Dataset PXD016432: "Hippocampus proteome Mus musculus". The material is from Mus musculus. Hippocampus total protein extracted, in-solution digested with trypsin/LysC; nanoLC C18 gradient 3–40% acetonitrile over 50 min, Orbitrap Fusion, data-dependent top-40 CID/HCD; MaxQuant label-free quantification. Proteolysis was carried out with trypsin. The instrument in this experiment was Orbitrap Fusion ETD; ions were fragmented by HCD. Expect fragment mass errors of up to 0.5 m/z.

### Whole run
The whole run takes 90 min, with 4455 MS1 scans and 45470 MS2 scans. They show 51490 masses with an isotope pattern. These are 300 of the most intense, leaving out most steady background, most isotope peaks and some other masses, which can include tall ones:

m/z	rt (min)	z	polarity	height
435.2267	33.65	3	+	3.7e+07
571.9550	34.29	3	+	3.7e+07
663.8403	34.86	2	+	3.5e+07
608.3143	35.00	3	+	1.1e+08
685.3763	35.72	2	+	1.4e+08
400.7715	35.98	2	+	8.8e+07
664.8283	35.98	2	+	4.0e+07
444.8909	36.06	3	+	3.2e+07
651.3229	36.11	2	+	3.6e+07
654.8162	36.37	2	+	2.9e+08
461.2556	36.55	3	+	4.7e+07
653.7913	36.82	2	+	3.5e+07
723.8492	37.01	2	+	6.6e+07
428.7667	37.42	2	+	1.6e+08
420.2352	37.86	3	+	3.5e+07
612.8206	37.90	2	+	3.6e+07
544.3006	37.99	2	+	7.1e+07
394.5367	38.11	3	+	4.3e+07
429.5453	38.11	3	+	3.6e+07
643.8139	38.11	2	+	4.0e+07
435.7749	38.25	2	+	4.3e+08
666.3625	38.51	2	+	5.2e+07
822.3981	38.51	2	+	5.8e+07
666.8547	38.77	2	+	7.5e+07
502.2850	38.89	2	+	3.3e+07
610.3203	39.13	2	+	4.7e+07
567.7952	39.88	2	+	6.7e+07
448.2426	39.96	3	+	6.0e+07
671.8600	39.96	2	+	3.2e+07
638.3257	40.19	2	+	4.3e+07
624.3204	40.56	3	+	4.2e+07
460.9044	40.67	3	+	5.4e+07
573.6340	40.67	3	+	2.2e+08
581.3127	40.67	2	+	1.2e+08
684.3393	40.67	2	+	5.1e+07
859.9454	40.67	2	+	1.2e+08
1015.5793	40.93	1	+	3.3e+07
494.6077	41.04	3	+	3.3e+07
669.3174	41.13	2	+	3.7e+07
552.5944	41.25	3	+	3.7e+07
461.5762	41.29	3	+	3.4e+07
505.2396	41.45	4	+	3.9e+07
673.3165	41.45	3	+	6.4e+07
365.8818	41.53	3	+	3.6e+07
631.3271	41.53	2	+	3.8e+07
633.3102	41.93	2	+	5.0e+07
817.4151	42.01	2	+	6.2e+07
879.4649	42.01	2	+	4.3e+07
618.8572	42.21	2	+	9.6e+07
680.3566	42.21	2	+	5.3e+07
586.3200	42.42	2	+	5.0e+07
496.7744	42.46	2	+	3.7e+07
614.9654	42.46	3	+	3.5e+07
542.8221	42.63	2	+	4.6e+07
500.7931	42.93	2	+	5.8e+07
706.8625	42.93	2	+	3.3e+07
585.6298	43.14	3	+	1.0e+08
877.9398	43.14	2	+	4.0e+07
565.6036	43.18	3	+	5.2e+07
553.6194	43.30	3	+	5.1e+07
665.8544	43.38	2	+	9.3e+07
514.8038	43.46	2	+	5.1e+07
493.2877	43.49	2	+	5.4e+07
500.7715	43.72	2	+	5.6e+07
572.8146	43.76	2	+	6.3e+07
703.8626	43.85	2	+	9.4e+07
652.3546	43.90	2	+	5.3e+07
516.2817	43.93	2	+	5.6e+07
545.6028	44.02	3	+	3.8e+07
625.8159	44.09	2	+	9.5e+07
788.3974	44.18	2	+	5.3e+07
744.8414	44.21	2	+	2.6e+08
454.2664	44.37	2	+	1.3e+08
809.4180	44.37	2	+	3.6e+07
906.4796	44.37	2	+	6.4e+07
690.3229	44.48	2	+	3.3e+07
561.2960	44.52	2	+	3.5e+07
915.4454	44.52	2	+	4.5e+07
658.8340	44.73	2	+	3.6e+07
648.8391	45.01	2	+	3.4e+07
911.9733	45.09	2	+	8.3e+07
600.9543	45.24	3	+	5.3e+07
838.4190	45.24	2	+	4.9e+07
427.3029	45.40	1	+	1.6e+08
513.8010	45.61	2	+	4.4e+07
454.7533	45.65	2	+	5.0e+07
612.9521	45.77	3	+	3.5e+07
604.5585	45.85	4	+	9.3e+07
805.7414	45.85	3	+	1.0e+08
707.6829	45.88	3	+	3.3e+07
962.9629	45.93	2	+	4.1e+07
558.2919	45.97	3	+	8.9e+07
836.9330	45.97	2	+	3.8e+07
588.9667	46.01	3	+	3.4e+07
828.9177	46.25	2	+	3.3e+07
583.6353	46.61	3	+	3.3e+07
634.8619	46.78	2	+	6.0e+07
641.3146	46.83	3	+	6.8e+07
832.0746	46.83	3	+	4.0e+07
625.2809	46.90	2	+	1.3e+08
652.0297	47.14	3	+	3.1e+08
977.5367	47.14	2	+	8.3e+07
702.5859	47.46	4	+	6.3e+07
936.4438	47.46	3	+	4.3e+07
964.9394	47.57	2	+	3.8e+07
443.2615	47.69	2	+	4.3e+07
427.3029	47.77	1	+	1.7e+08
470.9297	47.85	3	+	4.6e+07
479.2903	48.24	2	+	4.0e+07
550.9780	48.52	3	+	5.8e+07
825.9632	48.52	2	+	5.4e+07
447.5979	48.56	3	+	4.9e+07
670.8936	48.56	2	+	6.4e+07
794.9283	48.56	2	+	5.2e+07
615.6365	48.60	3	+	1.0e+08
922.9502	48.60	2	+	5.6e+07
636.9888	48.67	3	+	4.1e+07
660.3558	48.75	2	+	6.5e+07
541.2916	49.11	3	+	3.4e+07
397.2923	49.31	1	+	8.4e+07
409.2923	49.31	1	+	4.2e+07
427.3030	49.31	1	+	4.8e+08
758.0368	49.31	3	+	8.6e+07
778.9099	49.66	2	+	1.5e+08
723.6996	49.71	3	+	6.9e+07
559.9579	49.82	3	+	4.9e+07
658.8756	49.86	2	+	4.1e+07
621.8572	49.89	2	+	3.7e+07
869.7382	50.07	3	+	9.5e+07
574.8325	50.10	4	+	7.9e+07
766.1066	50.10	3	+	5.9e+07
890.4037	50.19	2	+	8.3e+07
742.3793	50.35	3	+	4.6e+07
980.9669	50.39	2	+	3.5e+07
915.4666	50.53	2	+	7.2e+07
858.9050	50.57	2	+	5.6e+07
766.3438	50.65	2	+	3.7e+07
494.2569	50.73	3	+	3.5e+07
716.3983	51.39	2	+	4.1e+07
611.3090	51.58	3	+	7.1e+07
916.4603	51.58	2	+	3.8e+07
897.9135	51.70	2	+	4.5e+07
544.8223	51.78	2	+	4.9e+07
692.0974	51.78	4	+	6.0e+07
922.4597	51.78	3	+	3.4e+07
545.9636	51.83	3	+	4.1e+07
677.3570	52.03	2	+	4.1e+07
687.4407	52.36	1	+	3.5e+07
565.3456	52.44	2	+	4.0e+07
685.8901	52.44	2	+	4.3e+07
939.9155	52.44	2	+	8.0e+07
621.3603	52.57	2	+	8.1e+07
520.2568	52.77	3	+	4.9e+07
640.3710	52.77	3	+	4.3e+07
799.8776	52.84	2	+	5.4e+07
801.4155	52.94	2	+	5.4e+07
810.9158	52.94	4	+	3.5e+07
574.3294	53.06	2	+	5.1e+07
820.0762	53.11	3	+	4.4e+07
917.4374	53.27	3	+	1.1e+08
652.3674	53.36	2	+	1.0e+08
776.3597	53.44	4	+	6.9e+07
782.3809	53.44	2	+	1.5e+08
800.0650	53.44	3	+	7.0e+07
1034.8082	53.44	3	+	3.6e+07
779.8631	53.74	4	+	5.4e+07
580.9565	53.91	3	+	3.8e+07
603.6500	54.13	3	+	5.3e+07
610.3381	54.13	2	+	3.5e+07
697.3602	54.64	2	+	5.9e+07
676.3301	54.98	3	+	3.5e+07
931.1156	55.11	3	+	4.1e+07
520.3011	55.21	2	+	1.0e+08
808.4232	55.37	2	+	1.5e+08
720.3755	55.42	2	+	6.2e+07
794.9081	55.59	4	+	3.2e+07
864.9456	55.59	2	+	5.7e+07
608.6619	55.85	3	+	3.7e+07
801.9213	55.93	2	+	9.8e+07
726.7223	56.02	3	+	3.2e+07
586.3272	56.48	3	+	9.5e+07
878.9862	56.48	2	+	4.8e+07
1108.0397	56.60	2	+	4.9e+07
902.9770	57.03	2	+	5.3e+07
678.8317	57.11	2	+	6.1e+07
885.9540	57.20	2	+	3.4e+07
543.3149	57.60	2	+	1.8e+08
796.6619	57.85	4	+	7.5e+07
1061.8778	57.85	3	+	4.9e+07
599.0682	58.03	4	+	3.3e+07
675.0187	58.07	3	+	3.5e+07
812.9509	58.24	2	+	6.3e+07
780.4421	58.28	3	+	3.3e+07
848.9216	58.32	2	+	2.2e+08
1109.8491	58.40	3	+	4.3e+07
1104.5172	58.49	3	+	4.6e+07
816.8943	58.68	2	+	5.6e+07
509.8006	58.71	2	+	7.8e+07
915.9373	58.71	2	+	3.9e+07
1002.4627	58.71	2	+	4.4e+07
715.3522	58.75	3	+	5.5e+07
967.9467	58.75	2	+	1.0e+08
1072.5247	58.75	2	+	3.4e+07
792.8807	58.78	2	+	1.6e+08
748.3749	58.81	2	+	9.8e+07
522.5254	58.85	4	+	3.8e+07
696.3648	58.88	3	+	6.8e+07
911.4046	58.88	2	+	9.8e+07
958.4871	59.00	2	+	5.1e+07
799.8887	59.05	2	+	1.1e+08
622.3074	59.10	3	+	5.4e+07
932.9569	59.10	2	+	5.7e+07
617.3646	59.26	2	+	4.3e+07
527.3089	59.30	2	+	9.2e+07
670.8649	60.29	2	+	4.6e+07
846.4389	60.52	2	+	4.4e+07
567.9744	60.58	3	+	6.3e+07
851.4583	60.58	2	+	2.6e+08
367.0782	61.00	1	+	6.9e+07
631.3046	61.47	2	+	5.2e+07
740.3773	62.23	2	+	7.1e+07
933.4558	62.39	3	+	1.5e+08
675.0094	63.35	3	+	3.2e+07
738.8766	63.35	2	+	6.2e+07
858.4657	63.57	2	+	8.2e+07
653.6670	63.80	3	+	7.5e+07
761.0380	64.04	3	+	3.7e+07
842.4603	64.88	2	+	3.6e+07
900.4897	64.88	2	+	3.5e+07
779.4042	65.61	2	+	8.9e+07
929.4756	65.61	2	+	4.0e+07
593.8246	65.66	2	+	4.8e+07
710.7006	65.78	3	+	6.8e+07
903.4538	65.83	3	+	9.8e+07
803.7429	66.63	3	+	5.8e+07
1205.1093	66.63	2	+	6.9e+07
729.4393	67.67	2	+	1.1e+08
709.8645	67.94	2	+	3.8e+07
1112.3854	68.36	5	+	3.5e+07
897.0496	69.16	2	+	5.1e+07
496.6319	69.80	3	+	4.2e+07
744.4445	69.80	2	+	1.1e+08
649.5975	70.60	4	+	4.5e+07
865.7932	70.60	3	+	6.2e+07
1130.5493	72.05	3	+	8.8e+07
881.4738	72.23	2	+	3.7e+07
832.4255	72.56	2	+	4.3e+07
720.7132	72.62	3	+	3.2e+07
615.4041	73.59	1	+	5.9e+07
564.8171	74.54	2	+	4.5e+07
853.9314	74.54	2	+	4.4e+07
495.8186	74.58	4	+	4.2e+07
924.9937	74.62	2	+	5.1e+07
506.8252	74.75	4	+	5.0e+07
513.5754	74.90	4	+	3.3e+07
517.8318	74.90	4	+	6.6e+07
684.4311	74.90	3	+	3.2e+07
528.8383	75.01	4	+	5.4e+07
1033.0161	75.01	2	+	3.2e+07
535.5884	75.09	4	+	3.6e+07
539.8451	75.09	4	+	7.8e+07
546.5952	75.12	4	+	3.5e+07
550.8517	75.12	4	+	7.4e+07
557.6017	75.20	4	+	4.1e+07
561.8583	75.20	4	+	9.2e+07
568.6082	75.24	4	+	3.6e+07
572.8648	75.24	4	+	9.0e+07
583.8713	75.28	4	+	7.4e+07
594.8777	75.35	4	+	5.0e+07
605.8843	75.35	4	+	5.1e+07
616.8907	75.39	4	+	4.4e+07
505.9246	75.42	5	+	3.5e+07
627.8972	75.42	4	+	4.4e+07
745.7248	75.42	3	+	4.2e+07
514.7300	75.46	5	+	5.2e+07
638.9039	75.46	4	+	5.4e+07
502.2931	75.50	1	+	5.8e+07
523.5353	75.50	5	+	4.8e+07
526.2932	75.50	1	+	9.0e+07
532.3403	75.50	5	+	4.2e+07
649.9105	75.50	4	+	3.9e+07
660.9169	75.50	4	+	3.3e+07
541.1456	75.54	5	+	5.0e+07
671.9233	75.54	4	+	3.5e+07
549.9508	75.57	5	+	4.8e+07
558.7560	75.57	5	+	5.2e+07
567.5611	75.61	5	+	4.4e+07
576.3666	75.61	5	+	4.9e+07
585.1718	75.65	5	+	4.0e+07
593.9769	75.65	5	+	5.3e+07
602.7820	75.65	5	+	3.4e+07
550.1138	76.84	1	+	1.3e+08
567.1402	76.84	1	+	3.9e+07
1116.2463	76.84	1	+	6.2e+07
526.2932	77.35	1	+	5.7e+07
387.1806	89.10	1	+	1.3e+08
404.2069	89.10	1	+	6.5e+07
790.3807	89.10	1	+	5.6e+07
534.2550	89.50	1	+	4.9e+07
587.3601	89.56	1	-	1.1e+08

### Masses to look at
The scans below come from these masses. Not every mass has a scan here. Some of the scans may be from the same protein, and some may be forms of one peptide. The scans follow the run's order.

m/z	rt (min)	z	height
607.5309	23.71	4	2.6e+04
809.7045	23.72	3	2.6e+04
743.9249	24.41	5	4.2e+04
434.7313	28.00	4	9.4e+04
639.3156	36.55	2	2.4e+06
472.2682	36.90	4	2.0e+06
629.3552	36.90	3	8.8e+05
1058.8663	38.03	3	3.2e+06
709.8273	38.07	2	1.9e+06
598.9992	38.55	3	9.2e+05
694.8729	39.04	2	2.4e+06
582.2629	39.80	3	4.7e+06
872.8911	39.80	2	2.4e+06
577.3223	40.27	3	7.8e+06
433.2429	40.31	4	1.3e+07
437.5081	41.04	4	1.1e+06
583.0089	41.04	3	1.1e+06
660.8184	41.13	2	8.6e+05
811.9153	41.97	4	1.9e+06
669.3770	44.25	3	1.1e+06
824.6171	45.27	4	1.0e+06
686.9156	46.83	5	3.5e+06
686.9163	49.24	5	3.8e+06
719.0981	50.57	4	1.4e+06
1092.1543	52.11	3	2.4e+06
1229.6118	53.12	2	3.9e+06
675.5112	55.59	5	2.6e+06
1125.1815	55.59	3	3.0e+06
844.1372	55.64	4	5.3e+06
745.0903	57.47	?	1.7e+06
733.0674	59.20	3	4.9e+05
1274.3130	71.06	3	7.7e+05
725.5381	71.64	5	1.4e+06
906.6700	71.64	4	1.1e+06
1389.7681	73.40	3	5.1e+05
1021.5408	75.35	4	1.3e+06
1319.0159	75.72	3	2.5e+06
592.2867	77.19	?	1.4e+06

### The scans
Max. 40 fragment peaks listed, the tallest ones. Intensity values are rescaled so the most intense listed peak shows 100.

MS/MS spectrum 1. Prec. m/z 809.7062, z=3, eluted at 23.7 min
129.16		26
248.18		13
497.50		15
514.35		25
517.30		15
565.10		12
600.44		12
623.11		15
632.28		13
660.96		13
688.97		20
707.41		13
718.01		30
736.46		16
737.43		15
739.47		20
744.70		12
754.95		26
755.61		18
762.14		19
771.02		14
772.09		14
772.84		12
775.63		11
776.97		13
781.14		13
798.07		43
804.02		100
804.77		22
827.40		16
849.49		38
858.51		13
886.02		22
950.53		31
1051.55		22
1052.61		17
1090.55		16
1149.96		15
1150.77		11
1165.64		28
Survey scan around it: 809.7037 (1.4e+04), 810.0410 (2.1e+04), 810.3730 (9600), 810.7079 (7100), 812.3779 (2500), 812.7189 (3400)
Explained peaks: 248.18 -> y2+, 736.46 -> y6+, 849.49 -> y7+, 950.53 -> y8+, 1051.55 -> y9+, 1165.64 -> y10+, 1149.96 -> y21++, 514.35 -> b5+, 858.51 -> b8+, 632.28 -> b12++, 688.97 -> b13++, 739.47 -> b14++, 1090.55 -> b20++, 129.16 -> y1-H2O+, 623.11 -> b12-H2O++, 781.14 -> b15-H2O++, 804.02 -> parent-H2O+++, 1052.61 -> y9+ M+1
ID: KNDGVKESSESTNTTIEDEDTK
Est. probability: 90%

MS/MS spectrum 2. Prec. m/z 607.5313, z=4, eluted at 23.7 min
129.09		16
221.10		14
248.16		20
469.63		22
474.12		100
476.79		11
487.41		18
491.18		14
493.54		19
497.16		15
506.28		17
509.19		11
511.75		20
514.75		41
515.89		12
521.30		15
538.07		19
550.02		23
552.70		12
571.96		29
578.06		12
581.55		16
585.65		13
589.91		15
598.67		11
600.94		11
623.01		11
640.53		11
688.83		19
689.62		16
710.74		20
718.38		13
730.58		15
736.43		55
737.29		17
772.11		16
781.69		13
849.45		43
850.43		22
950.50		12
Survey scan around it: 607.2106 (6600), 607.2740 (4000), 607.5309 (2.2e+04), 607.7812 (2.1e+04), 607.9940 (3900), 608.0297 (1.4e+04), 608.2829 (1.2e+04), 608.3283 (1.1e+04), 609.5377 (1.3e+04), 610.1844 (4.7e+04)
The same neutral mass as scan 1, in a different charge state and at about the same time. Shared peaks include that scan's b13++, y2+, y6+, y7+ and y8+.
Explained peaks: 248.16 -> y2+, 736.43 -> y6+, 849.45 -> y7+, 950.50 -> y8+, 538.07 -> b10++, 581.55 -> b11++, 688.83 -> b13++, 493.54 -> b14+++, 129.09 -> y1-H2O+, 718.38 -> y6-H2O+, 623.01 -> b12-H2O++, 730.58 -> b14-H2O++, 737.29 -> y6+ M+1, 850.43 -> y7+ M+1
ID: KNDGVKESSESTNTTIEDEDTK
Est. probability: 90%

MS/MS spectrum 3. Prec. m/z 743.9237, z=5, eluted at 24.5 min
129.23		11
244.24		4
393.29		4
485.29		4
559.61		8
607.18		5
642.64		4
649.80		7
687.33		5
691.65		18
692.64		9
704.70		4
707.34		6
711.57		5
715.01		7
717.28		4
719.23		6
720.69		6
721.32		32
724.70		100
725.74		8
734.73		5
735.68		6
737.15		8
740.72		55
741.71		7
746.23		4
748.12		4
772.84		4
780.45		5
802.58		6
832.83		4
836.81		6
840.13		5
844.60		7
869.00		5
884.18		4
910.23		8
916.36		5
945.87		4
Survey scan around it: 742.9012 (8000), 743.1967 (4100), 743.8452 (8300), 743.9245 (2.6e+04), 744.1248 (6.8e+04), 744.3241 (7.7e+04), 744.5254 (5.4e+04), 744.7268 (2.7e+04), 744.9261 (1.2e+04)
Explained peaks: no ion series assigned
ID: unknown

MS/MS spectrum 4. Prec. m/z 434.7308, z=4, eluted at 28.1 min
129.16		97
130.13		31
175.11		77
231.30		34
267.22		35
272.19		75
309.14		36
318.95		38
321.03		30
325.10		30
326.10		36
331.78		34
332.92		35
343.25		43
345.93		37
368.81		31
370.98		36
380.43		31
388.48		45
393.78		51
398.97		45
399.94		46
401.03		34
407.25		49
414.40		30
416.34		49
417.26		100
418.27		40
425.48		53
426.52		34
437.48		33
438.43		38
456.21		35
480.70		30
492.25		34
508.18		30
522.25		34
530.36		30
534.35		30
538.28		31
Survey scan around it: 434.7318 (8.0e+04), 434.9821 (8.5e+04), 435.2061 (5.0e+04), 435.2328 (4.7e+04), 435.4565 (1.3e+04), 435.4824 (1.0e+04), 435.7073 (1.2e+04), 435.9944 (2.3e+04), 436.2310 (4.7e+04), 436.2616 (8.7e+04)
Explained peaks: 175.11 -> y1+, 272.19 -> y2+, 534.35 -> y4+, 325.10 -> b6++ or y8-NH3+++
ID: KMAGEMVEGLRYVPR
Est. probability: 98%

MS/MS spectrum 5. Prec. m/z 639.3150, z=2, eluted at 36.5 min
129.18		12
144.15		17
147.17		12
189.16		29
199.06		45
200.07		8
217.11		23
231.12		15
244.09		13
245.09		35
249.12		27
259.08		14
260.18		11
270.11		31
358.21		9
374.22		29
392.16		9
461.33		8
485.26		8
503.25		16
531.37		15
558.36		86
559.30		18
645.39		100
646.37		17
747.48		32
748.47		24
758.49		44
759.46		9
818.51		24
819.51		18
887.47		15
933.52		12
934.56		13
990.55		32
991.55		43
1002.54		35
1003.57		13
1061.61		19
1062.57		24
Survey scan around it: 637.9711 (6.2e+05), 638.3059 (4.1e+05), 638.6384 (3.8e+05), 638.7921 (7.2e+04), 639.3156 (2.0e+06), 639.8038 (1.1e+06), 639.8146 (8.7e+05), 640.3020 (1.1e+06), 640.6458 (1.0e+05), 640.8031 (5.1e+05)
Explained peaks: 147.17 -> y1+, 531.37 -> y5+, 747.48 -> y7+, 374.22 -> y7++, 818.51 -> y8+, 933.52 -> y9+, 990.55 -> y10+, 1061.61 -> y11+, 217.11 -> b2+, 129.18 -> y1-H2O+, 199.06 -> b2-H2O+, 270.11 -> b3-H2O+, 887.47 -> b10-H2O+, 189.16 -> a2+, 503.25 -> a6+
ID: DTAGDASESALLK
Est. probability: 99%

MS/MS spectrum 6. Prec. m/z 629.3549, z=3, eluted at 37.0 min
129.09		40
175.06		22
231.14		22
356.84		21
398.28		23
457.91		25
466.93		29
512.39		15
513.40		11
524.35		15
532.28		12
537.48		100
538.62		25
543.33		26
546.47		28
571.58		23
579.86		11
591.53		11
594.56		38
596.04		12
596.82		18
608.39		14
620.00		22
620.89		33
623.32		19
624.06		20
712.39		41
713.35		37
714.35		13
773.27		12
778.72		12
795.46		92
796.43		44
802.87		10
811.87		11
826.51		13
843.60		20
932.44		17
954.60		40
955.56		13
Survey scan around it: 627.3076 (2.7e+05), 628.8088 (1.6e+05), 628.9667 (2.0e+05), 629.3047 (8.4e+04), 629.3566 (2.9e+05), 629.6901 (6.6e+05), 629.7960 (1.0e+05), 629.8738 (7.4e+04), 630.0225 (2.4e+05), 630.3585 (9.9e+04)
Explained peaks: 175.06 -> y1+, 512.39 -> y4+, 795.46 -> y6+, 398.28 -> y6++, 932.44 -> y7+, 466.93 -> y7++, 826.51 -> b8+, 954.60 -> b9+, 546.47 -> b10++, 594.56 -> b11++, 537.48 -> b10-H2O++, 129.09 -> a1+, 796.43 -> y6+ M+1, 955.56 -> b9+ M+1
ID: RITAAEALKHPWISHR
Est. probability: 99%

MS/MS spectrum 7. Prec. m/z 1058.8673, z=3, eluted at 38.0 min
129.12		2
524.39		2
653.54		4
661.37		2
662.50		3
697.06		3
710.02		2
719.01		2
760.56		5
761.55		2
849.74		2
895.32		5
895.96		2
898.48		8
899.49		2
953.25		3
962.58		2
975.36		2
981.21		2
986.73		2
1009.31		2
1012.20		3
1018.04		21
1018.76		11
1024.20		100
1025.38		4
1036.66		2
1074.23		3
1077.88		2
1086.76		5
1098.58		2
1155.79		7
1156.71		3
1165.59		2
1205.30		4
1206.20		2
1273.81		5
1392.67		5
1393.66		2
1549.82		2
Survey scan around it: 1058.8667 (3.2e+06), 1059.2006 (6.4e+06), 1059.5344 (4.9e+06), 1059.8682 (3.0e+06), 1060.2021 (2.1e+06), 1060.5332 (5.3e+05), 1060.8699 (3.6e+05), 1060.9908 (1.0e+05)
Explained peaks: 1165.59 -> y10+, 697.06 -> b12++
ID: QLFHPEQLITGKEDAANN(+0.98)YARGHYTIGK selected as M+2
Est. probability: 20%
Alternative assignments: QLFHPEQ(+0.98)LITGKEDAANNYARGHYTIGK selected as M+2 [20%]; QLFHPEQLITGKEDAAN(+0.98)NYARGHYTIGK selected as M+2 [15%]

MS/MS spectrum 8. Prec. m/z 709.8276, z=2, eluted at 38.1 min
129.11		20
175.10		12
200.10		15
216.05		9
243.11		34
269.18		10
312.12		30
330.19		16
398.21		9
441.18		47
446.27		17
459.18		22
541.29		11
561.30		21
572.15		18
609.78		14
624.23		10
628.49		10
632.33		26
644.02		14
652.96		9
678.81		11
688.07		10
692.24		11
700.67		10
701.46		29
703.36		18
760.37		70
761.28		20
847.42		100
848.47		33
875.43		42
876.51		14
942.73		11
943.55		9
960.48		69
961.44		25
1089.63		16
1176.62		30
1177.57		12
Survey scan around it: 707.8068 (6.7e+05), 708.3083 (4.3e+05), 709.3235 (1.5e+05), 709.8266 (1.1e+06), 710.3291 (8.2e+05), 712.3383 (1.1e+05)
Explained peaks: 175.10 -> y1+, 446.27 -> y4+, 561.30 -> y5+, 632.33 -> y6+, 703.36 -> y7+, 760.37 -> y8+, 847.42 -> y9+, 960.48 -> y10+, 1089.63 -> y11+, 1176.62 -> y12+, 652.96 -> y13++, 243.11 -> b2+, 330.19 -> b3+, 459.18 -> b4+, 572.15 -> b5+, 644.02 -> y13-H2O++, 312.12 -> b3-H2O+, 441.18 -> b4-H2O+, 700.67 -> parent-H2O++, 761.28 -> y8+ M+1, 848.47 -> y9+ M+1, 961.44 -> y10+ M+1, 1177.57 -> y12+ M+1
ID: (+43.01)-AQSELSGAADEAAR
Est. probability: 90%

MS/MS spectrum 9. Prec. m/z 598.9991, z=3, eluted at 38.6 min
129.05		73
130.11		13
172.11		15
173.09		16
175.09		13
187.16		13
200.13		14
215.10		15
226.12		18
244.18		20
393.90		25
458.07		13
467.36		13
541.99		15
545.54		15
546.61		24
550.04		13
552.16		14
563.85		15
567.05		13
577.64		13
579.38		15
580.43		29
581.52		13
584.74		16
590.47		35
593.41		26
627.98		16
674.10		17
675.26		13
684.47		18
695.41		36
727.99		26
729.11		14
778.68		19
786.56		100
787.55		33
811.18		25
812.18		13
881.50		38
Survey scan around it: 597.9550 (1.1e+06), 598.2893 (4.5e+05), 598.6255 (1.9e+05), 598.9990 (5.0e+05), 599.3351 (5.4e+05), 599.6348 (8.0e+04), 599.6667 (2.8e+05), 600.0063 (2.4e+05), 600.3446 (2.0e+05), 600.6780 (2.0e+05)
Explained peaks: 175.09 -> y1+, 590.47 -> y5+, 786.56 -> y7+, 393.90 -> y7++, 458.07 -> y8++, 200.13 -> b1+, 467.36 -> b4+, 580.43 -> b5+, 695.41 -> b6+, 881.50 -> b8+, 811.18 -> b15++, 541.99 -> y10-H2O++, 172.11 -> a1+, 581.52 -> b5+ M+1, 787.55 -> y7+ M+1
ID: (+43.01)-RAPVIDADKPVSSQLR
Est. probability: 85%

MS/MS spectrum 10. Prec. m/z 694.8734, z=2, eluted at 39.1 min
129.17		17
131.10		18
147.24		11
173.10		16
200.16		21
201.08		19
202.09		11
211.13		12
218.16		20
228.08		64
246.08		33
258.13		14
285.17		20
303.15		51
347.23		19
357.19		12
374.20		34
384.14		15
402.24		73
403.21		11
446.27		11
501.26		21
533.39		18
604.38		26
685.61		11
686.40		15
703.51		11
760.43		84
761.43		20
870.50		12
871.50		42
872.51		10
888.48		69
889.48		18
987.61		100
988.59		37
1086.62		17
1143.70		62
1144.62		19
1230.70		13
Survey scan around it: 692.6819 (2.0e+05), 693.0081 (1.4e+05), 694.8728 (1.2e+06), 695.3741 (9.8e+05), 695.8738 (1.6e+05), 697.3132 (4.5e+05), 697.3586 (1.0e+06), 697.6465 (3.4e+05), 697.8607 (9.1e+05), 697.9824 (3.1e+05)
Explained peaks: 147.24 -> y1+, 246.08 -> y2+, 446.27 -> y4+, 533.39 -> y5+, 987.61 -> y9+, 402.24 -> b4+, 1143.70 -> b11+, 129.17 -> y1-H2O+, 384.14 -> b4-H2O+, 303.15 -> a3+, 374.20 -> a4+, 403.21 -> b4+ M+1, 988.59 -> y9+ M+1, 1144.62 -> b11+ M+1
ID: KDSAPQTQSSIVK
Est. probability: 90%

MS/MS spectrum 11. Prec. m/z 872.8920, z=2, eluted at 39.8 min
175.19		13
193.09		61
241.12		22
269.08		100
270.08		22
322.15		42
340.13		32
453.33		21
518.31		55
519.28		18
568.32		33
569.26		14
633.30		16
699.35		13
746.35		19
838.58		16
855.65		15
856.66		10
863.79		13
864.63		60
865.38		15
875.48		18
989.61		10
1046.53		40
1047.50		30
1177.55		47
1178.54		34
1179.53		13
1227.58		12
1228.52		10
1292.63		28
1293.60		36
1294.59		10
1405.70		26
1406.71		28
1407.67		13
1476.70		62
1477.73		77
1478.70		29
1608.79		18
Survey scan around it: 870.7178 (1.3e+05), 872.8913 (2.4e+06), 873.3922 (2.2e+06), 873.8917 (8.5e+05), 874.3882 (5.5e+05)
Explained peaks: 175.19 -> y1+, 518.31 -> y4+, 633.30 -> y5+, 746.35 -> y6+, 875.48 -> y7+, 989.61 -> y8+, 1046.53 -> y9+, 1177.55 -> y10+, 1292.63 -> y11+, 1405.70 -> y12+, 1476.70 -> y13+, 269.08 -> b2+, 340.13 -> b3+, 453.33 -> b4+, 568.32 -> b5+, 699.35 -> b6+, 1227.58 -> b11+, 322.15 -> b3-H2O+, 241.12 -> a2+, 863.79 -> parent-H2O++, 519.28 -> y4+ M+1, 569.26 -> b5+ M+1, 1047.50 -> y9+ M+1, 1178.54 -> y10+ M+1, 1228.52 -> b11+ M+1, 1406.71 -> y12+ M+1
ID: HMALDMGNEIDTQNR
Est. probability: 99%

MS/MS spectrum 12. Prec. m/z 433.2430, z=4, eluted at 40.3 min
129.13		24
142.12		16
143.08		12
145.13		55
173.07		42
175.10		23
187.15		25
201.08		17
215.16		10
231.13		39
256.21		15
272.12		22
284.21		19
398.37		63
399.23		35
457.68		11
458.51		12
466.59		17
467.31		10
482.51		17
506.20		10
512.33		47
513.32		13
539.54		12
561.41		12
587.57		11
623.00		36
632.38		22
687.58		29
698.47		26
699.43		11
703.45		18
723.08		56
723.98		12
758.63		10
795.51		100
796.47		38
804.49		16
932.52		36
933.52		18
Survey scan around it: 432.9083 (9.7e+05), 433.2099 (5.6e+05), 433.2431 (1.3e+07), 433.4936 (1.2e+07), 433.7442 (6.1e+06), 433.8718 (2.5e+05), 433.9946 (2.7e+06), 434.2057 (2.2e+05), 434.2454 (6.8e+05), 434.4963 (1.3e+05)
Relative to scan 6, this peptide measures about 156.10 Da lighter. The peaks in common include that scan's y1+, y4+, y6+, y6++ and y7+.
Explained peaks: 175.10 -> y1+, 399.23 -> y3+, 512.33 -> y4+, 698.47 -> y5+, 795.51 -> y6+, 398.37 -> y6++, 932.52 -> y7+, 587.57 -> y9++, 623.00 -> y10++, 687.58 -> y11++, 723.08 -> y12++, 482.51 -> y12+++, 758.63 -> y13++, 506.20 -> y13+++, 215.16 -> b2+, 187.15 -> a2+, 513.32 -> y4+ M+1, 699.43 -> y5+ M+1, 796.47 -> y6+ M+1, 933.52 -> y7+ M+1
ID: ITAAEALKHPWISHR
Est. probability: 99%

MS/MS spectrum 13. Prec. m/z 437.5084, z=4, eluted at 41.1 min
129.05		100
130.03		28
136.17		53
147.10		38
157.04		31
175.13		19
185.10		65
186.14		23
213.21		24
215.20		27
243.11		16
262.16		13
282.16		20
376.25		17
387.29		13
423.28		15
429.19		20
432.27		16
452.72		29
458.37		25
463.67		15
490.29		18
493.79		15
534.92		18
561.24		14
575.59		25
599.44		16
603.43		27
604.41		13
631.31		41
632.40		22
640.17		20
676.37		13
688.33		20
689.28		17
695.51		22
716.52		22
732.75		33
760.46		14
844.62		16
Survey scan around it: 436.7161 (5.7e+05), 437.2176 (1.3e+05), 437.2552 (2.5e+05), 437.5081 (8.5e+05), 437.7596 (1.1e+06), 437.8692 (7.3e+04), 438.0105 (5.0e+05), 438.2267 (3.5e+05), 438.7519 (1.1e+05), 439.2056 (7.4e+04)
Explained peaks: 147.10 -> y1+, 376.25 -> y3+, 490.29 -> y4+, 603.43 -> y5+, 716.52 -> y6+, 844.62 -> y7+, 458.37 -> y8++, 493.79 -> y9++, 575.59 -> y10++, 640.17 -> y11++, 732.75 -> y13++, 213.21 -> b2+, 129.05 -> y1-H2O+, 185.10 -> a2+, 136.17 -> immonium Y, 604.41 -> y5+ M+1
ID: VLAGQEYAAKIINTKK
Est. probability: 99%

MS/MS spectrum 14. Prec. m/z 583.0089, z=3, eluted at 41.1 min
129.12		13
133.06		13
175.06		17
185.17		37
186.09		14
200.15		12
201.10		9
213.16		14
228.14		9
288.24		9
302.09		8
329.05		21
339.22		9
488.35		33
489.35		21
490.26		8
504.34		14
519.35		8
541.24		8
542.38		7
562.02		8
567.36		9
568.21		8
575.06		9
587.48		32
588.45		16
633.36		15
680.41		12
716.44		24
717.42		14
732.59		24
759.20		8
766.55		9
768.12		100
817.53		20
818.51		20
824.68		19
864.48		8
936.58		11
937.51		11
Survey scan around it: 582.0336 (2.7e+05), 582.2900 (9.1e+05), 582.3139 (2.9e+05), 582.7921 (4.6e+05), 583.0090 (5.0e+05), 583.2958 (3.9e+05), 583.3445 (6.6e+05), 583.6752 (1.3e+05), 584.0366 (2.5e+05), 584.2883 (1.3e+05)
Same neutral mass as scan 13, in a different charge state and at about the same time. Shared peaks include scan 13's b2+, y6+ and y13++.
Explained peaks: 716.44 -> y6+, 732.59 -> y13++, 768.12 -> y14++, 824.68 -> y15++, 213.16 -> b2+, 129.12 -> y1-H2O+, 759.20 -> y14-H2O++, 185.17 -> a2+, 717.42 -> y6+ M+1
ID: VLAGQEYAAKIINTKK
Est. probability: 90%

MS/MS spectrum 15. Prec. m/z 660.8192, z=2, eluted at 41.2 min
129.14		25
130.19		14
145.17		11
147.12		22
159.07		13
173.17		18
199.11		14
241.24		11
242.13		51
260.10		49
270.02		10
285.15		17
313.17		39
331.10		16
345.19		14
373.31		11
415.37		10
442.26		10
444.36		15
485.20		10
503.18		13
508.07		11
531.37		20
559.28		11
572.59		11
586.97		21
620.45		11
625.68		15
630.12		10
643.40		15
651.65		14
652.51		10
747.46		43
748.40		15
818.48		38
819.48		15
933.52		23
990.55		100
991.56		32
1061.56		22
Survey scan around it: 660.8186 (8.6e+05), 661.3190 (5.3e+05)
Against scan 5, the neutral mass is about 43.01 Da heavier. Recurring here: that scan's y1+, y5+, y7+, y8+, y9+, y10+ and y11+. Shifted by that mass: that scan's b2+ to 260.10.
Explained peaks: 147.12 -> y1+, 373.31 -> y3+, 444.36 -> y4+, 531.37 -> y5+, 747.46 -> y7+, 818.48 -> y8+, 933.52 -> y9+, 990.55 -> y10+, 1061.56 -> y11+, 159.07 -> b1+, 260.10 -> b2+, 331.10 -> b3+, 503.18 -> b5+, 129.14 -> y1-H2O+, 643.40 -> y6-NH3+, 313.17 -> b3-H2O+, 485.20 -> b5-H2O+, 242.13 -> b2-H2O+ or y2-H2O+, 651.65 -> parent-H2O++, 748.40 -> y7+ M+1, 819.48 -> y8+ M+1, 991.56 -> y10+ M+1
ID: (+43.01)-DTAGDASESALLK
Est. probability: 85%

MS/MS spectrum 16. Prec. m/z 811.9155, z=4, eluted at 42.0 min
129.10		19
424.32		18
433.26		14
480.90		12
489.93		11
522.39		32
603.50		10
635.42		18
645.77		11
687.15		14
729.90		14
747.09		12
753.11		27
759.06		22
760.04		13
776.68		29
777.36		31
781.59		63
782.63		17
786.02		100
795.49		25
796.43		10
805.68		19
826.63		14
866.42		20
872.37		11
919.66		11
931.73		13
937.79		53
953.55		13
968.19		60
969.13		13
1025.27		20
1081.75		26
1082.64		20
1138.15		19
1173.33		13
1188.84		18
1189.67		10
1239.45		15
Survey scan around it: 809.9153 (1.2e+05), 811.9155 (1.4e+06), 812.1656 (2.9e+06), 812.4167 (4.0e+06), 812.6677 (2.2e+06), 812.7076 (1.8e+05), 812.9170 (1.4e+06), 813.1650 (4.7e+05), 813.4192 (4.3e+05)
Explained peaks: 522.39 -> y4+, 635.42 -> y5+, 795.49 -> y6+, 866.42 -> y7+, 953.55 -> y8+, 489.93 -> b9++, 603.50 -> b11++, 777.36 -> b14++, 433.26 -> b8++ or y3-H2O+, 796.43 -> y6+ M+1
ID: NSKPVHTTILNPHIHLM(+57.02)GDESAC(+57.02)IAYIR
Est. probability: 15%
Alternative assignments: NSKPVHTTILNPHIH(+57.02)LMGDESAC(+57.02)IAYIR [10%]; NSKPVHTTILNPH(+57.02)IHLMGDESAC(+57.02)IAYIR [10%]

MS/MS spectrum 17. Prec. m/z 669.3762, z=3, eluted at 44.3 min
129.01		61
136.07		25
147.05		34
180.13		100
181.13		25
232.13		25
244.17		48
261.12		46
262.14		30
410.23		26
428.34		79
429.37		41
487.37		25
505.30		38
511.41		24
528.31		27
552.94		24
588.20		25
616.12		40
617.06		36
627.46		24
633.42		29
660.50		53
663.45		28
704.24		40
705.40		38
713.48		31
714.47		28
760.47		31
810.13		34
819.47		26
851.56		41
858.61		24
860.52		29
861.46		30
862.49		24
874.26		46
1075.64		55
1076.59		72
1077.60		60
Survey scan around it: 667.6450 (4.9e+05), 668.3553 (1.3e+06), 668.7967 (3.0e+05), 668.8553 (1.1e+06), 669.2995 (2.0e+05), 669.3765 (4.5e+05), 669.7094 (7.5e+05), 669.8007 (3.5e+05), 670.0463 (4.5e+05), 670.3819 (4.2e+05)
Explained peaks: 147.05 -> y1+, 588.20 -> y5+, 858.61 -> y8+, 704.24 -> y13++, 760.47 -> y14++, 810.13 -> y15++, 874.26 -> y16++, 616.12 -> y17+++, 487.37 -> b4+, 244.17 -> b4++, 129.01 -> y1-H2O+, 232.13 -> a2+, 511.41 -> y9++ or b14+++, 663.45 -> parent-H2O+++, 136.07 -> immonium Y
ID: C(+57.02)VKVLAGQEYAAKIINTK
Est. probability: 99%

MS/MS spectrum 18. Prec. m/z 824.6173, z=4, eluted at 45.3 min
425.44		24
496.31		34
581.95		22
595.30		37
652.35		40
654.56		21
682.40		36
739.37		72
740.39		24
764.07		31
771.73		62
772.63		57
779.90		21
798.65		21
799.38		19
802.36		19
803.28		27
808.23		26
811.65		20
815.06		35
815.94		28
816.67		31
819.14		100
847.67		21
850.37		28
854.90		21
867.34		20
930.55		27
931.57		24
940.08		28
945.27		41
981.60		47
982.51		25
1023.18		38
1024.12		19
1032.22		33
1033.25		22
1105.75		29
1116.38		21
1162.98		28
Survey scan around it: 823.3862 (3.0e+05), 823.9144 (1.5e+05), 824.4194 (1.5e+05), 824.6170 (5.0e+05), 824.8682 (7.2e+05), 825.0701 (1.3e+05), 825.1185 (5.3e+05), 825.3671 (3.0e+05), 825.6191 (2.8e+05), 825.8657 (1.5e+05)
Explained peaks: no ion series assigned
ID: no reliable match

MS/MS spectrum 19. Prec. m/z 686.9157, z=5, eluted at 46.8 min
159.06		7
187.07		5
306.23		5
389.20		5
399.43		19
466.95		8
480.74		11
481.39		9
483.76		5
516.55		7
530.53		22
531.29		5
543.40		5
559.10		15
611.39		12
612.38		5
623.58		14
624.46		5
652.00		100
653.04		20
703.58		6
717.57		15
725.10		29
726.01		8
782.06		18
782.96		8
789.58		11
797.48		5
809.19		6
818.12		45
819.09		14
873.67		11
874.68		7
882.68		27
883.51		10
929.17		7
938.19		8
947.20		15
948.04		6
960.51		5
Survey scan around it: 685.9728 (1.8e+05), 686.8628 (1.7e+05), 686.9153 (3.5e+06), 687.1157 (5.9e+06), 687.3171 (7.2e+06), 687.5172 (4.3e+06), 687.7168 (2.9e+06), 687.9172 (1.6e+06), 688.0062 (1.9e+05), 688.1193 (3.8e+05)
Explained peaks: no ion series assigned
ID: none found

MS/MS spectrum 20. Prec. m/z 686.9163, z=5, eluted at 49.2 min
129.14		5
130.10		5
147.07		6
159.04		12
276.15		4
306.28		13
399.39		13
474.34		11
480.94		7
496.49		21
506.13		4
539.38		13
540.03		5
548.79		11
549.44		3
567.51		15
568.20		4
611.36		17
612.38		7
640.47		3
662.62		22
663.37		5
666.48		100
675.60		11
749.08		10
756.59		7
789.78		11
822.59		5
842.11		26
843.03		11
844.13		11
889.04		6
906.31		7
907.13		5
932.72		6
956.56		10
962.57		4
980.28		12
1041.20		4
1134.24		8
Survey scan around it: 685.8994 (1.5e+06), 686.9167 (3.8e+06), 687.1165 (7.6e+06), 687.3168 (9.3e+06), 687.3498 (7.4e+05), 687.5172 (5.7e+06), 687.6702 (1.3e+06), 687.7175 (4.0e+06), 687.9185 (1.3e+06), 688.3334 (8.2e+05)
Explained peaks: no ion series assigned
ID: unassigned

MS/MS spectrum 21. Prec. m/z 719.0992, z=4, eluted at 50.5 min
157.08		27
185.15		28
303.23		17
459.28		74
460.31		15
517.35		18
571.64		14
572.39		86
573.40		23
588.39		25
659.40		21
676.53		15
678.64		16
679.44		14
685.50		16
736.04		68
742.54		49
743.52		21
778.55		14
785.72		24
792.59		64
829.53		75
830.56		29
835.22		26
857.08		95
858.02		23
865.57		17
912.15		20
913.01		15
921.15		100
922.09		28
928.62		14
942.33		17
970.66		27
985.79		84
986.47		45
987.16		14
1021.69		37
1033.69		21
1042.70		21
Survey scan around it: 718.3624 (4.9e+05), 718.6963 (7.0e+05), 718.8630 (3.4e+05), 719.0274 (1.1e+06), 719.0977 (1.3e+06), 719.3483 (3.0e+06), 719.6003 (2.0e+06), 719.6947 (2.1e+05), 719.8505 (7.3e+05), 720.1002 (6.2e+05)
Explained peaks: 459.28 -> y4+, 572.39 -> y5+, 685.50 -> y6+, 742.54 -> y7+, 829.53 -> y8+, 928.62 -> y9+, 157.08 -> b1+, 460.31 -> y4+ M+1, 573.40 -> y5+ M+1, 743.52 -> y7+ M+1, 830.56 -> y8+ M+1
ID: (+57.02)-VTNDARENEMDENLEQVSGIIGNLR
Est. probability: 20%
Alternative assignments: VTNDARENEM(+57.02)DENLEQVSGIIGNLR [5%]

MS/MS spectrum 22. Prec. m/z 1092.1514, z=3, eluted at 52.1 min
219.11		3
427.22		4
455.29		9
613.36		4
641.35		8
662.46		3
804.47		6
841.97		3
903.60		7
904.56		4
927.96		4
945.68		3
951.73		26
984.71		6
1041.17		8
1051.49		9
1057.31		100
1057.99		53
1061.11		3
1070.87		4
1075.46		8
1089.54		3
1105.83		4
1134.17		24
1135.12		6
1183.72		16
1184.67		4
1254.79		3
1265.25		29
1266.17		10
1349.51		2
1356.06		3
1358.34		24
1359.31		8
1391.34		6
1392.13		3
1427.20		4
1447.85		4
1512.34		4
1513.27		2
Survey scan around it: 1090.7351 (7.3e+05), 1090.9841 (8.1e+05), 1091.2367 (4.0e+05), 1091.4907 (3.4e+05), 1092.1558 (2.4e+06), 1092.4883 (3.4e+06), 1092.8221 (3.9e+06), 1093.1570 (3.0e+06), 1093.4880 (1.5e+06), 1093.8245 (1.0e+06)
Explained peaks: no ion series assigned
ID: unidentified

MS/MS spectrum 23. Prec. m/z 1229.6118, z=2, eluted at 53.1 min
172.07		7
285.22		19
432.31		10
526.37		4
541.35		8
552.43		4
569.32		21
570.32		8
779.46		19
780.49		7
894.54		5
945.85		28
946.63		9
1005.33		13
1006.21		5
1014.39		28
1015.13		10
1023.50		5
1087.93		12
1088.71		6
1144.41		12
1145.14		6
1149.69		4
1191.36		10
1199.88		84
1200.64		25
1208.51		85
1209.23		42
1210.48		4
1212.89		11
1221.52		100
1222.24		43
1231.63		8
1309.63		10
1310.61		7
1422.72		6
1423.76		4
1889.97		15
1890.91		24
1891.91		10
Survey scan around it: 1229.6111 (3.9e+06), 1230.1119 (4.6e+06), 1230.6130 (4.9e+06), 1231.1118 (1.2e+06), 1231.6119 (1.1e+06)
Explained peaks: 779.46 -> y7+, 894.54 -> y8+, 1023.50 -> y9+, 1208.51 -> y11+, 1309.63 -> y12+, 1422.72 -> y13+, 1889.97 -> y17+, 945.85 -> y17++, 1014.39 -> y18++, 1087.93 -> y19++, 1144.41 -> y20++, 172.07 -> b1+, 285.22 -> b2+, 432.31 -> b3+, 569.32 -> b4+, 1149.69 -> b9+, 552.43 -> b4-NH3+, 541.35 -> a4+, 1005.33 -> y18-H2O++ or y9-H2O+, 1221.52 -> parent-NH3++, 570.32 -> b4+ M+1, 780.49 -> y7+ M+1, 1310.61 -> y12+ M+1, 1423.76 -> y13+ M+1
ID: (+43.01)-QLFHPEQLITGKEDAANNYAR
Est. probability: 90%

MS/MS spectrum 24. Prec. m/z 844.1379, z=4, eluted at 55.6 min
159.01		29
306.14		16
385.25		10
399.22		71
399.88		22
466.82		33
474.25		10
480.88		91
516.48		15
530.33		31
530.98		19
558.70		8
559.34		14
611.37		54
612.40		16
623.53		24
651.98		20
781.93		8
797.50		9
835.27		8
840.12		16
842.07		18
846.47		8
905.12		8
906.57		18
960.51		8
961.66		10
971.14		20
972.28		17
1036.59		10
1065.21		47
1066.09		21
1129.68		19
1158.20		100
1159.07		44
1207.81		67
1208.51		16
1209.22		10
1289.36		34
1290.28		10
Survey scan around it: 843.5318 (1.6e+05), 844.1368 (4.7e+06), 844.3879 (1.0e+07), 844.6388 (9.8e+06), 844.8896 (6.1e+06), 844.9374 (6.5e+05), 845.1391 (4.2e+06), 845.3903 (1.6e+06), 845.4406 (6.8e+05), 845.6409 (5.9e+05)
Explained peaks: 842.07 -> y15++, 971.14 -> y17++, 1036.59 -> y18++, 1065.21 -> y19++, 1129.68 -> y20++, 1158.20 -> y21++, 1207.81 -> y22++, 1289.36 -> y23++, 474.25 -> b4+, 611.37 -> b5+, 306.14 -> b5++, 797.50 -> b6+, 399.22 -> b6++, 960.51 -> b7+, 480.88 -> b7++, 530.33 -> b8++, 623.53 -> b10++, 651.98 -> b11++, 781.93 -> b13++, 846.47 -> b14++, 905.12 -> b23+++, 906.57 -> y8+ or y16++, 159.01 -> immonium W, 612.40 -> b5+ M+1
ID: RAFVHWYVGEGMEEGEFSEAREDMAALEK
Est. probability: 99%

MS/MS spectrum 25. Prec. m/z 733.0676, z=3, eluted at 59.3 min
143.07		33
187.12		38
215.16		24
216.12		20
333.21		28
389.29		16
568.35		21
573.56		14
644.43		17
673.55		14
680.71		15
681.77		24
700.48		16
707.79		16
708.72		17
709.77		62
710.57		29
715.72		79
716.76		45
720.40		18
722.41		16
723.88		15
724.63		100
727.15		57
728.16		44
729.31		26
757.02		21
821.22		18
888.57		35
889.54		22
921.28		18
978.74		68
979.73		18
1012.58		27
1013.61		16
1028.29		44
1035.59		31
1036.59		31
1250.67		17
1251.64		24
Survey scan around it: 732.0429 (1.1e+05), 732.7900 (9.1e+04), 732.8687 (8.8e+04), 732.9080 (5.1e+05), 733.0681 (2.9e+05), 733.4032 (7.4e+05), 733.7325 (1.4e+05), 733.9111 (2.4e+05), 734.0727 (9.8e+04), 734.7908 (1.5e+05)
Explained peaks: 333.21 -> y2+, 644.43 -> y5+, 1012.58 -> y9+, 700.48 -> y13++, 757.02 -> y14++, 821.22 -> y15++, 921.28 -> y17++, 978.74 -> y18++, 1028.29 -> y19++, 143.07 -> b1+, 1013.61 -> y9+ M+1
ID: (+43.01)-VVDSLQLTGTKPVATPVDWK
Est. probability: 85%

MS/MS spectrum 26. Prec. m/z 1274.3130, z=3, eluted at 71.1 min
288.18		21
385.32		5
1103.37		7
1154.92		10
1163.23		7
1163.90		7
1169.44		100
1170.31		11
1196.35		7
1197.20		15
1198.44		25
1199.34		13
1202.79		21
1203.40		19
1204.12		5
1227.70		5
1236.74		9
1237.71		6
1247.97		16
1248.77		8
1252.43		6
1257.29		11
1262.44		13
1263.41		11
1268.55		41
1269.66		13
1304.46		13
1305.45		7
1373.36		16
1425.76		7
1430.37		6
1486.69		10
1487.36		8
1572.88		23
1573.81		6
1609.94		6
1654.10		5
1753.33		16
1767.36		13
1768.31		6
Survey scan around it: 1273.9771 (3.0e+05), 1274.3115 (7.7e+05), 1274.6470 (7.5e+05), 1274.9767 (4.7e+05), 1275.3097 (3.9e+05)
Explained peaks: 288.18 -> y2+, 1154.92 -> y21++, 1198.44 -> y22++, 1247.97 -> y23++, 1304.46 -> y24++, 1373.36 -> y25++, 1430.37 -> y26++, 1486.69 -> y27++, 1572.88 -> y29++, 1103.37 -> y30+++, 1753.33 -> y32++, 1169.44 -> y32+++, 1203.40 -> y33+++, 1236.74 -> y34+++, 1425.76 -> b13+, 1767.36 -> b33++, 1197.20 -> y33-H2O+++, 1268.55 -> parent-H2O+++
ID: LTTPTYGDLNHLVSATMSGVTTC(+57.02)LRFPGQLN(+0.98)ADLR
Est. probability: 35%
Alternative assignments: LTTPTYGDLNHLVSATMSGVTTC(+57.02)LRFPGQ(+0.98)LNADLR [35%]

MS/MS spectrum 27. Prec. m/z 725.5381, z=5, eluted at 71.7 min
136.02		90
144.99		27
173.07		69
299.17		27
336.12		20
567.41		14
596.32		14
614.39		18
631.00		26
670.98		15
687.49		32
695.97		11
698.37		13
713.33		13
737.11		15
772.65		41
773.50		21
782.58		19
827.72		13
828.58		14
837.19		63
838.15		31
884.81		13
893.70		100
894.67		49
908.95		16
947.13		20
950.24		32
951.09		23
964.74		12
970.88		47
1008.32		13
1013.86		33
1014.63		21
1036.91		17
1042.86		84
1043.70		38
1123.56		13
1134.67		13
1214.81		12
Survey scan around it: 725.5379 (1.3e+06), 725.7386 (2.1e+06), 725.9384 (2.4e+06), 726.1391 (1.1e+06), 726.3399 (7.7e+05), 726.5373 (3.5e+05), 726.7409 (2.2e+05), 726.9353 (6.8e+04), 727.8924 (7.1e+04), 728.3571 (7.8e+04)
Explained peaks: 567.41 -> y5+, 698.37 -> y6+, 1123.56 -> y9+, 631.00 -> y10++, 687.49 -> y11++, 737.11 -> y12++, 772.65 -> y13++, 837.19 -> y14++, 893.70 -> y15++, 596.32 -> y15+++, 950.24 -> y16++, 1134.67 -> y19++, 1214.81 -> y20++, 947.13 -> y24+++, 970.88 -> y25+++, 1042.86 -> y27+++, 173.07 -> b1+, 336.12 -> b2+, 144.99 -> a1+, 1013.86 -> y17++ or y26+++, 136.02 -> immonium Y
ID: (+43.01)-EYYSEADASHC(+57.02)IQQILEAVLHC(+57.02)HQMGVVHR
Est. probability: 85%

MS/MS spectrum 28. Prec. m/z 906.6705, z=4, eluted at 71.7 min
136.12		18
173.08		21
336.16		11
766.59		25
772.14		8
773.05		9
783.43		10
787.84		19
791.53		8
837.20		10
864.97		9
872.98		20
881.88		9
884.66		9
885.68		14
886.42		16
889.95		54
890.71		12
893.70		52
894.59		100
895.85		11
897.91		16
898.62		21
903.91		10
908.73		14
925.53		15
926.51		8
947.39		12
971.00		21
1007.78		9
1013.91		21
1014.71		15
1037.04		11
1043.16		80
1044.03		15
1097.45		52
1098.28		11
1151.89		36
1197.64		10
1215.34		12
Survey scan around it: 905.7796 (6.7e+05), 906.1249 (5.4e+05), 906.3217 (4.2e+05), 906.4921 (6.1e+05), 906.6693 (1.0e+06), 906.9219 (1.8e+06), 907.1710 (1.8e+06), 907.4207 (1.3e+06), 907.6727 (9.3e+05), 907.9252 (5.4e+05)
Explained peaks: 837.20 -> y14++, 893.70 -> y15++, 908.73 -> y23+++, 173.08 -> b1+, 336.16 -> b2+, 136.12 -> immonium Y
ID: (+43.01)-EYYSEADASHC(+57.02)IQQILEAVLHC(+57.02)HQMGVVHR
Est. probability: 35%

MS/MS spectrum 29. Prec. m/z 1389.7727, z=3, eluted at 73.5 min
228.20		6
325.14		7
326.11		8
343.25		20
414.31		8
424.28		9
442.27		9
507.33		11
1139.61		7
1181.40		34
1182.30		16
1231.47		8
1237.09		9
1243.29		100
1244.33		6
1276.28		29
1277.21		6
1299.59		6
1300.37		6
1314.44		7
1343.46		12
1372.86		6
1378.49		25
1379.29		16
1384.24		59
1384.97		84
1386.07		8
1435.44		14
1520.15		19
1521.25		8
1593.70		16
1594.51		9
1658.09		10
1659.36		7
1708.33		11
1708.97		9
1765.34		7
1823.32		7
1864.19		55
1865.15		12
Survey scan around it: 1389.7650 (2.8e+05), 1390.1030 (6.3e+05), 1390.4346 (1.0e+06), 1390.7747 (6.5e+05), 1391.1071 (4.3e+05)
Explained peaks: 507.33 -> y5+, 1181.40 -> y22++, 1378.49 -> y26++, 1520.15 -> y29++, 1593.70 -> y30++, 1708.33 -> y33++, 1314.44 -> y38+++, 228.20 -> b2+, 343.25 -> b3+, 442.27 -> b4+, 1384.97 -> b27++, 1708.97 -> b33++, 325.14 -> b3-H2O+, 326.11 -> b3-NH3+, 424.28 -> b4-H2O+, 414.31 -> a4+, 1237.09 -> y36-H2O+++ or y36-NH3+++, 1384.24 -> parent-H2O+++
ID: QVDVPTLTGAFGILASHVPTLQVLRPGLVVVHTEDGTTTK
Est. probability: 90%

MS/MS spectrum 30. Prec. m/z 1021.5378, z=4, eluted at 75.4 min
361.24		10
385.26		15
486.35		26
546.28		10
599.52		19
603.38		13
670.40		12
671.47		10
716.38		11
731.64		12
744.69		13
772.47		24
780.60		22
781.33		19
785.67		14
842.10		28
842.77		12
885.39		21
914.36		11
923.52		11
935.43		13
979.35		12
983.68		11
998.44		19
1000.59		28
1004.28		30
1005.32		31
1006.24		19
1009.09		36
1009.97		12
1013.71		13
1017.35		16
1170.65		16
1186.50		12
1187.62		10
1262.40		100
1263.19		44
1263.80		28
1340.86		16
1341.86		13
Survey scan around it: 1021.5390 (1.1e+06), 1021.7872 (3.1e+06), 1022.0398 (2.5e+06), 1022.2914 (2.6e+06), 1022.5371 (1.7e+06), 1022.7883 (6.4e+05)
Explained peaks: 1340.86 -> y11+, 744.69 -> y12++, 914.36 -> y15++, 780.60 -> y20+++, 1262.40 -> y22++, 842.10 -> y22+++, 546.28 -> b5+, 603.38 -> b6+, 716.38 -> b7+, 1186.50 -> b11-H2O+, 1017.35 -> parent-H2O++++, 1187.62 -> b11-H2O+ M+1, 1341.86 -> y11+ M+1
ID: FADVLGLEEETLGSVPSPAC(+57.02)ALLLLFPLTAQHENFRK
Est. probability: 90%

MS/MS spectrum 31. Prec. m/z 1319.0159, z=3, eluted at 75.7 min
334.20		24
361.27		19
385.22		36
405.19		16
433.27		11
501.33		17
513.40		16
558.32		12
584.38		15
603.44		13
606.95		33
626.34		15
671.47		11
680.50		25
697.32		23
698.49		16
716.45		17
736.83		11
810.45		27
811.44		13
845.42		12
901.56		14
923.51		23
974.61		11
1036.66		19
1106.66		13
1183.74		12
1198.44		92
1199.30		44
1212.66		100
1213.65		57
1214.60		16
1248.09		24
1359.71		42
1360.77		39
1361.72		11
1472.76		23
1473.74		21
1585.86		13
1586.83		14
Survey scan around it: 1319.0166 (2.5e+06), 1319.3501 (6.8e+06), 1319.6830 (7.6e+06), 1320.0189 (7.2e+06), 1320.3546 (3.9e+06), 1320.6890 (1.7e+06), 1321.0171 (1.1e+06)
Compared with scan 30, this peptide measures about 128.10 Da lighter. The peaks in common include that scan's b6+ and b7+. Shifted by that mass, divided by the ion's charge: scan 30's y11+ to 1212.66 (y10+ here), y12++ to 680.50 (y11++ here), y22++ to 1198.44 (y21++ here).
Explained peaks: 901.56 -> y7+, 558.32 -> y9++, 1212.66 -> y10+, 606.95 -> y10++, 1359.71 -> y11+, 680.50 -> y11++, 1472.76 -> y12+, 736.83 -> y12++, 1585.86 -> y13+, 1198.44 -> y21++, 1248.09 -> y22++, 334.20 -> b3+, 433.27 -> b4+, 603.44 -> b6+, 716.45 -> b7+, 845.42 -> b8+, 974.61 -> b9+, 1213.65 -> y10+ M+1, 1360.77 -> y11+ M+1, 1473.74 -> y12+ M+1, 1586.83 -> y13+ M+1
ID: FADVLGLEEETLGSVPSPAC(+57.02)ALLLLFPLTAQHENFR
Est. probability: 90%

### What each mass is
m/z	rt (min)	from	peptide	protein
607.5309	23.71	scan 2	KNDGVKESSESTNTTIEDEDTK	Camk2a
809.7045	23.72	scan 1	KNDGVKESSESTNTTIEDEDTK	Camk2a
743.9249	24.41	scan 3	unlabelled	-
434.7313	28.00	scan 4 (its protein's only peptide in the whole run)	KMAGEMVEGLRYVPR	Cx3cl1 (rests on one peptide)
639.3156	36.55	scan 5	DTAGDASESALLK	Atp1a2
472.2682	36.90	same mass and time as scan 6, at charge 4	RITAAEALKHPWISHR	Camk2a
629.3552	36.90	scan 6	RITAAEALKHPWISHR	Camk2a
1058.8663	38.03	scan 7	QLFHPEQLITGKEDAANN(+0.98)YARGHYTIGK selected as M+2 (only a guess)	Tuba1a (or a close relative), if the peptide is right
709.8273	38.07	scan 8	(+43.01)-AQSELSGAADEAAR	Atp5f1d
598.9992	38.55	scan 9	(+43.01)-RAPVIDADKPVSSQLR	Dync1h1
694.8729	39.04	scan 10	KDSAPQTQSSIVK	Unc13b
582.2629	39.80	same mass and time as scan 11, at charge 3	HMALDMGNEIDTQNR	Snap25
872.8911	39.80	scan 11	HMALDMGNEIDTQNR	Snap25
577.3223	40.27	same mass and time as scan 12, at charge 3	ITAAEALKHPWISHR	Camk2a
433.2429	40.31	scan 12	ITAAEALKHPWISHR	Camk2a
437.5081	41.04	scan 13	VLAGQEYAAKIINTKK	Camk2a
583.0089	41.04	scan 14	VLAGQEYAAKIINTKK	Camk2a
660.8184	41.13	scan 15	(+43.01)-DTAGDASESALLK	Atp1a2
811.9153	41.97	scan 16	NSKPVHTTILNPHIHLM(+57.02)GDESAC(+57.02)IAYIR (only a guess)	Camk2a, if the peptide is right
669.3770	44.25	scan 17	C(+57.02)VKVLAGQEYAAKIINTK	Camk2a
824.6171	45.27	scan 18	unlabelled	-
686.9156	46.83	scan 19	unlabelled	-
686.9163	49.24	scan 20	unlabelled	-
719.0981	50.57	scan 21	(+57.02)-VTNDARENEMDENLEQVSGIIGNLR (only a guess)	Snap25, if the peptide is right
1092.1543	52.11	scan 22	unlabelled	-
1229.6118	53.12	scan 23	(+43.01)-QLFHPEQLITGKEDAANNYAR	Tuba1a (or a close relative)
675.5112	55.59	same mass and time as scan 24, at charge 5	RAFVHWYVGEGMEEGEFSEAREDMAALEK	Tuba1a (or a close relative)
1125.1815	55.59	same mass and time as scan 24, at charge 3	RAFVHWYVGEGMEEGEFSEAREDMAALEK	Tuba1a (or a close relative)
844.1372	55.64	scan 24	RAFVHWYVGEGMEEGEFSEAREDMAALEK	Tuba1a (or a close relative)
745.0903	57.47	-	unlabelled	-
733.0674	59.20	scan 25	(+43.01)-VVDSLQLTGTKPVATPVDWK	Prdx6
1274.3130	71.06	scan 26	LTTPTYGDLNHLVSATMSGVTTC(+57.02)LRFPGQLN(+0.98)ADLR (only a guess)	Tubb4b (or a close relative), if the peptide is right
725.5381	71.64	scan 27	(+43.01)-EYYSEADASHC(+57.02)IQQILEAVLHC(+57.02)HQMGVVHR	Camk2a (or a close relative)
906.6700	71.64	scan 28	(+43.01)-EYYSEADASHC(+57.02)IQQILEAVLHC(+57.02)HQMGVVHR (only a guess)	Camk2a (or a close relative), if the peptide is right
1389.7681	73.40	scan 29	QVDVPTLTGAFGILASHVPTLQVLRPGLVVVHTEDGTTTK	Atp5f1d
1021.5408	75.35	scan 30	FADVLGLEEETLGSVPSPAC(+57.02)ALLLLFPLTAQHENFRK	Uchl1
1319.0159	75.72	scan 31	FADVLGLEEETLGSVPSPAC(+57.02)ALLLLFPLTAQHENFR	Uchl1
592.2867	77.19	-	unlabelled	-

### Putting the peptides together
- Scans 1, 2, 6, 12, 13, 14, 17 and 27: 6 peptides of Calcium/calmodulin-dependent protein kinase type II subunit alpha (Camk2a, P11798). These scans cover residues 30-48, 105-134, 259-274 and 323-344 of its 478 residues. 1 of the peptides could also come from a close relative. Scans 16 and 28 may belong here too.
- Scans 8 and 29: 2 peptides of ATP synthase F(1) complex subunit delta, mitochondrial (Atp5f1d, Q9D3D9). These scans cover residues 57-96 and 137-150 of its 168 residues.
- Scans 23 and 24: 2 peptides of Tubulin alpha-1A chain (Tuba1a, P68369). These scans cover residues 85-105 and 402-430 of its 451 residues. Each could also come from a close relative. Scan 7 may belong here too.
- Scans 30 and 31: 2 peptides of Ubiquitin carboxyl-terminal hydrolase isozyme L1 (Uchl1, Q9R0P9). These scans cover residues 28-64 of its 223 residues.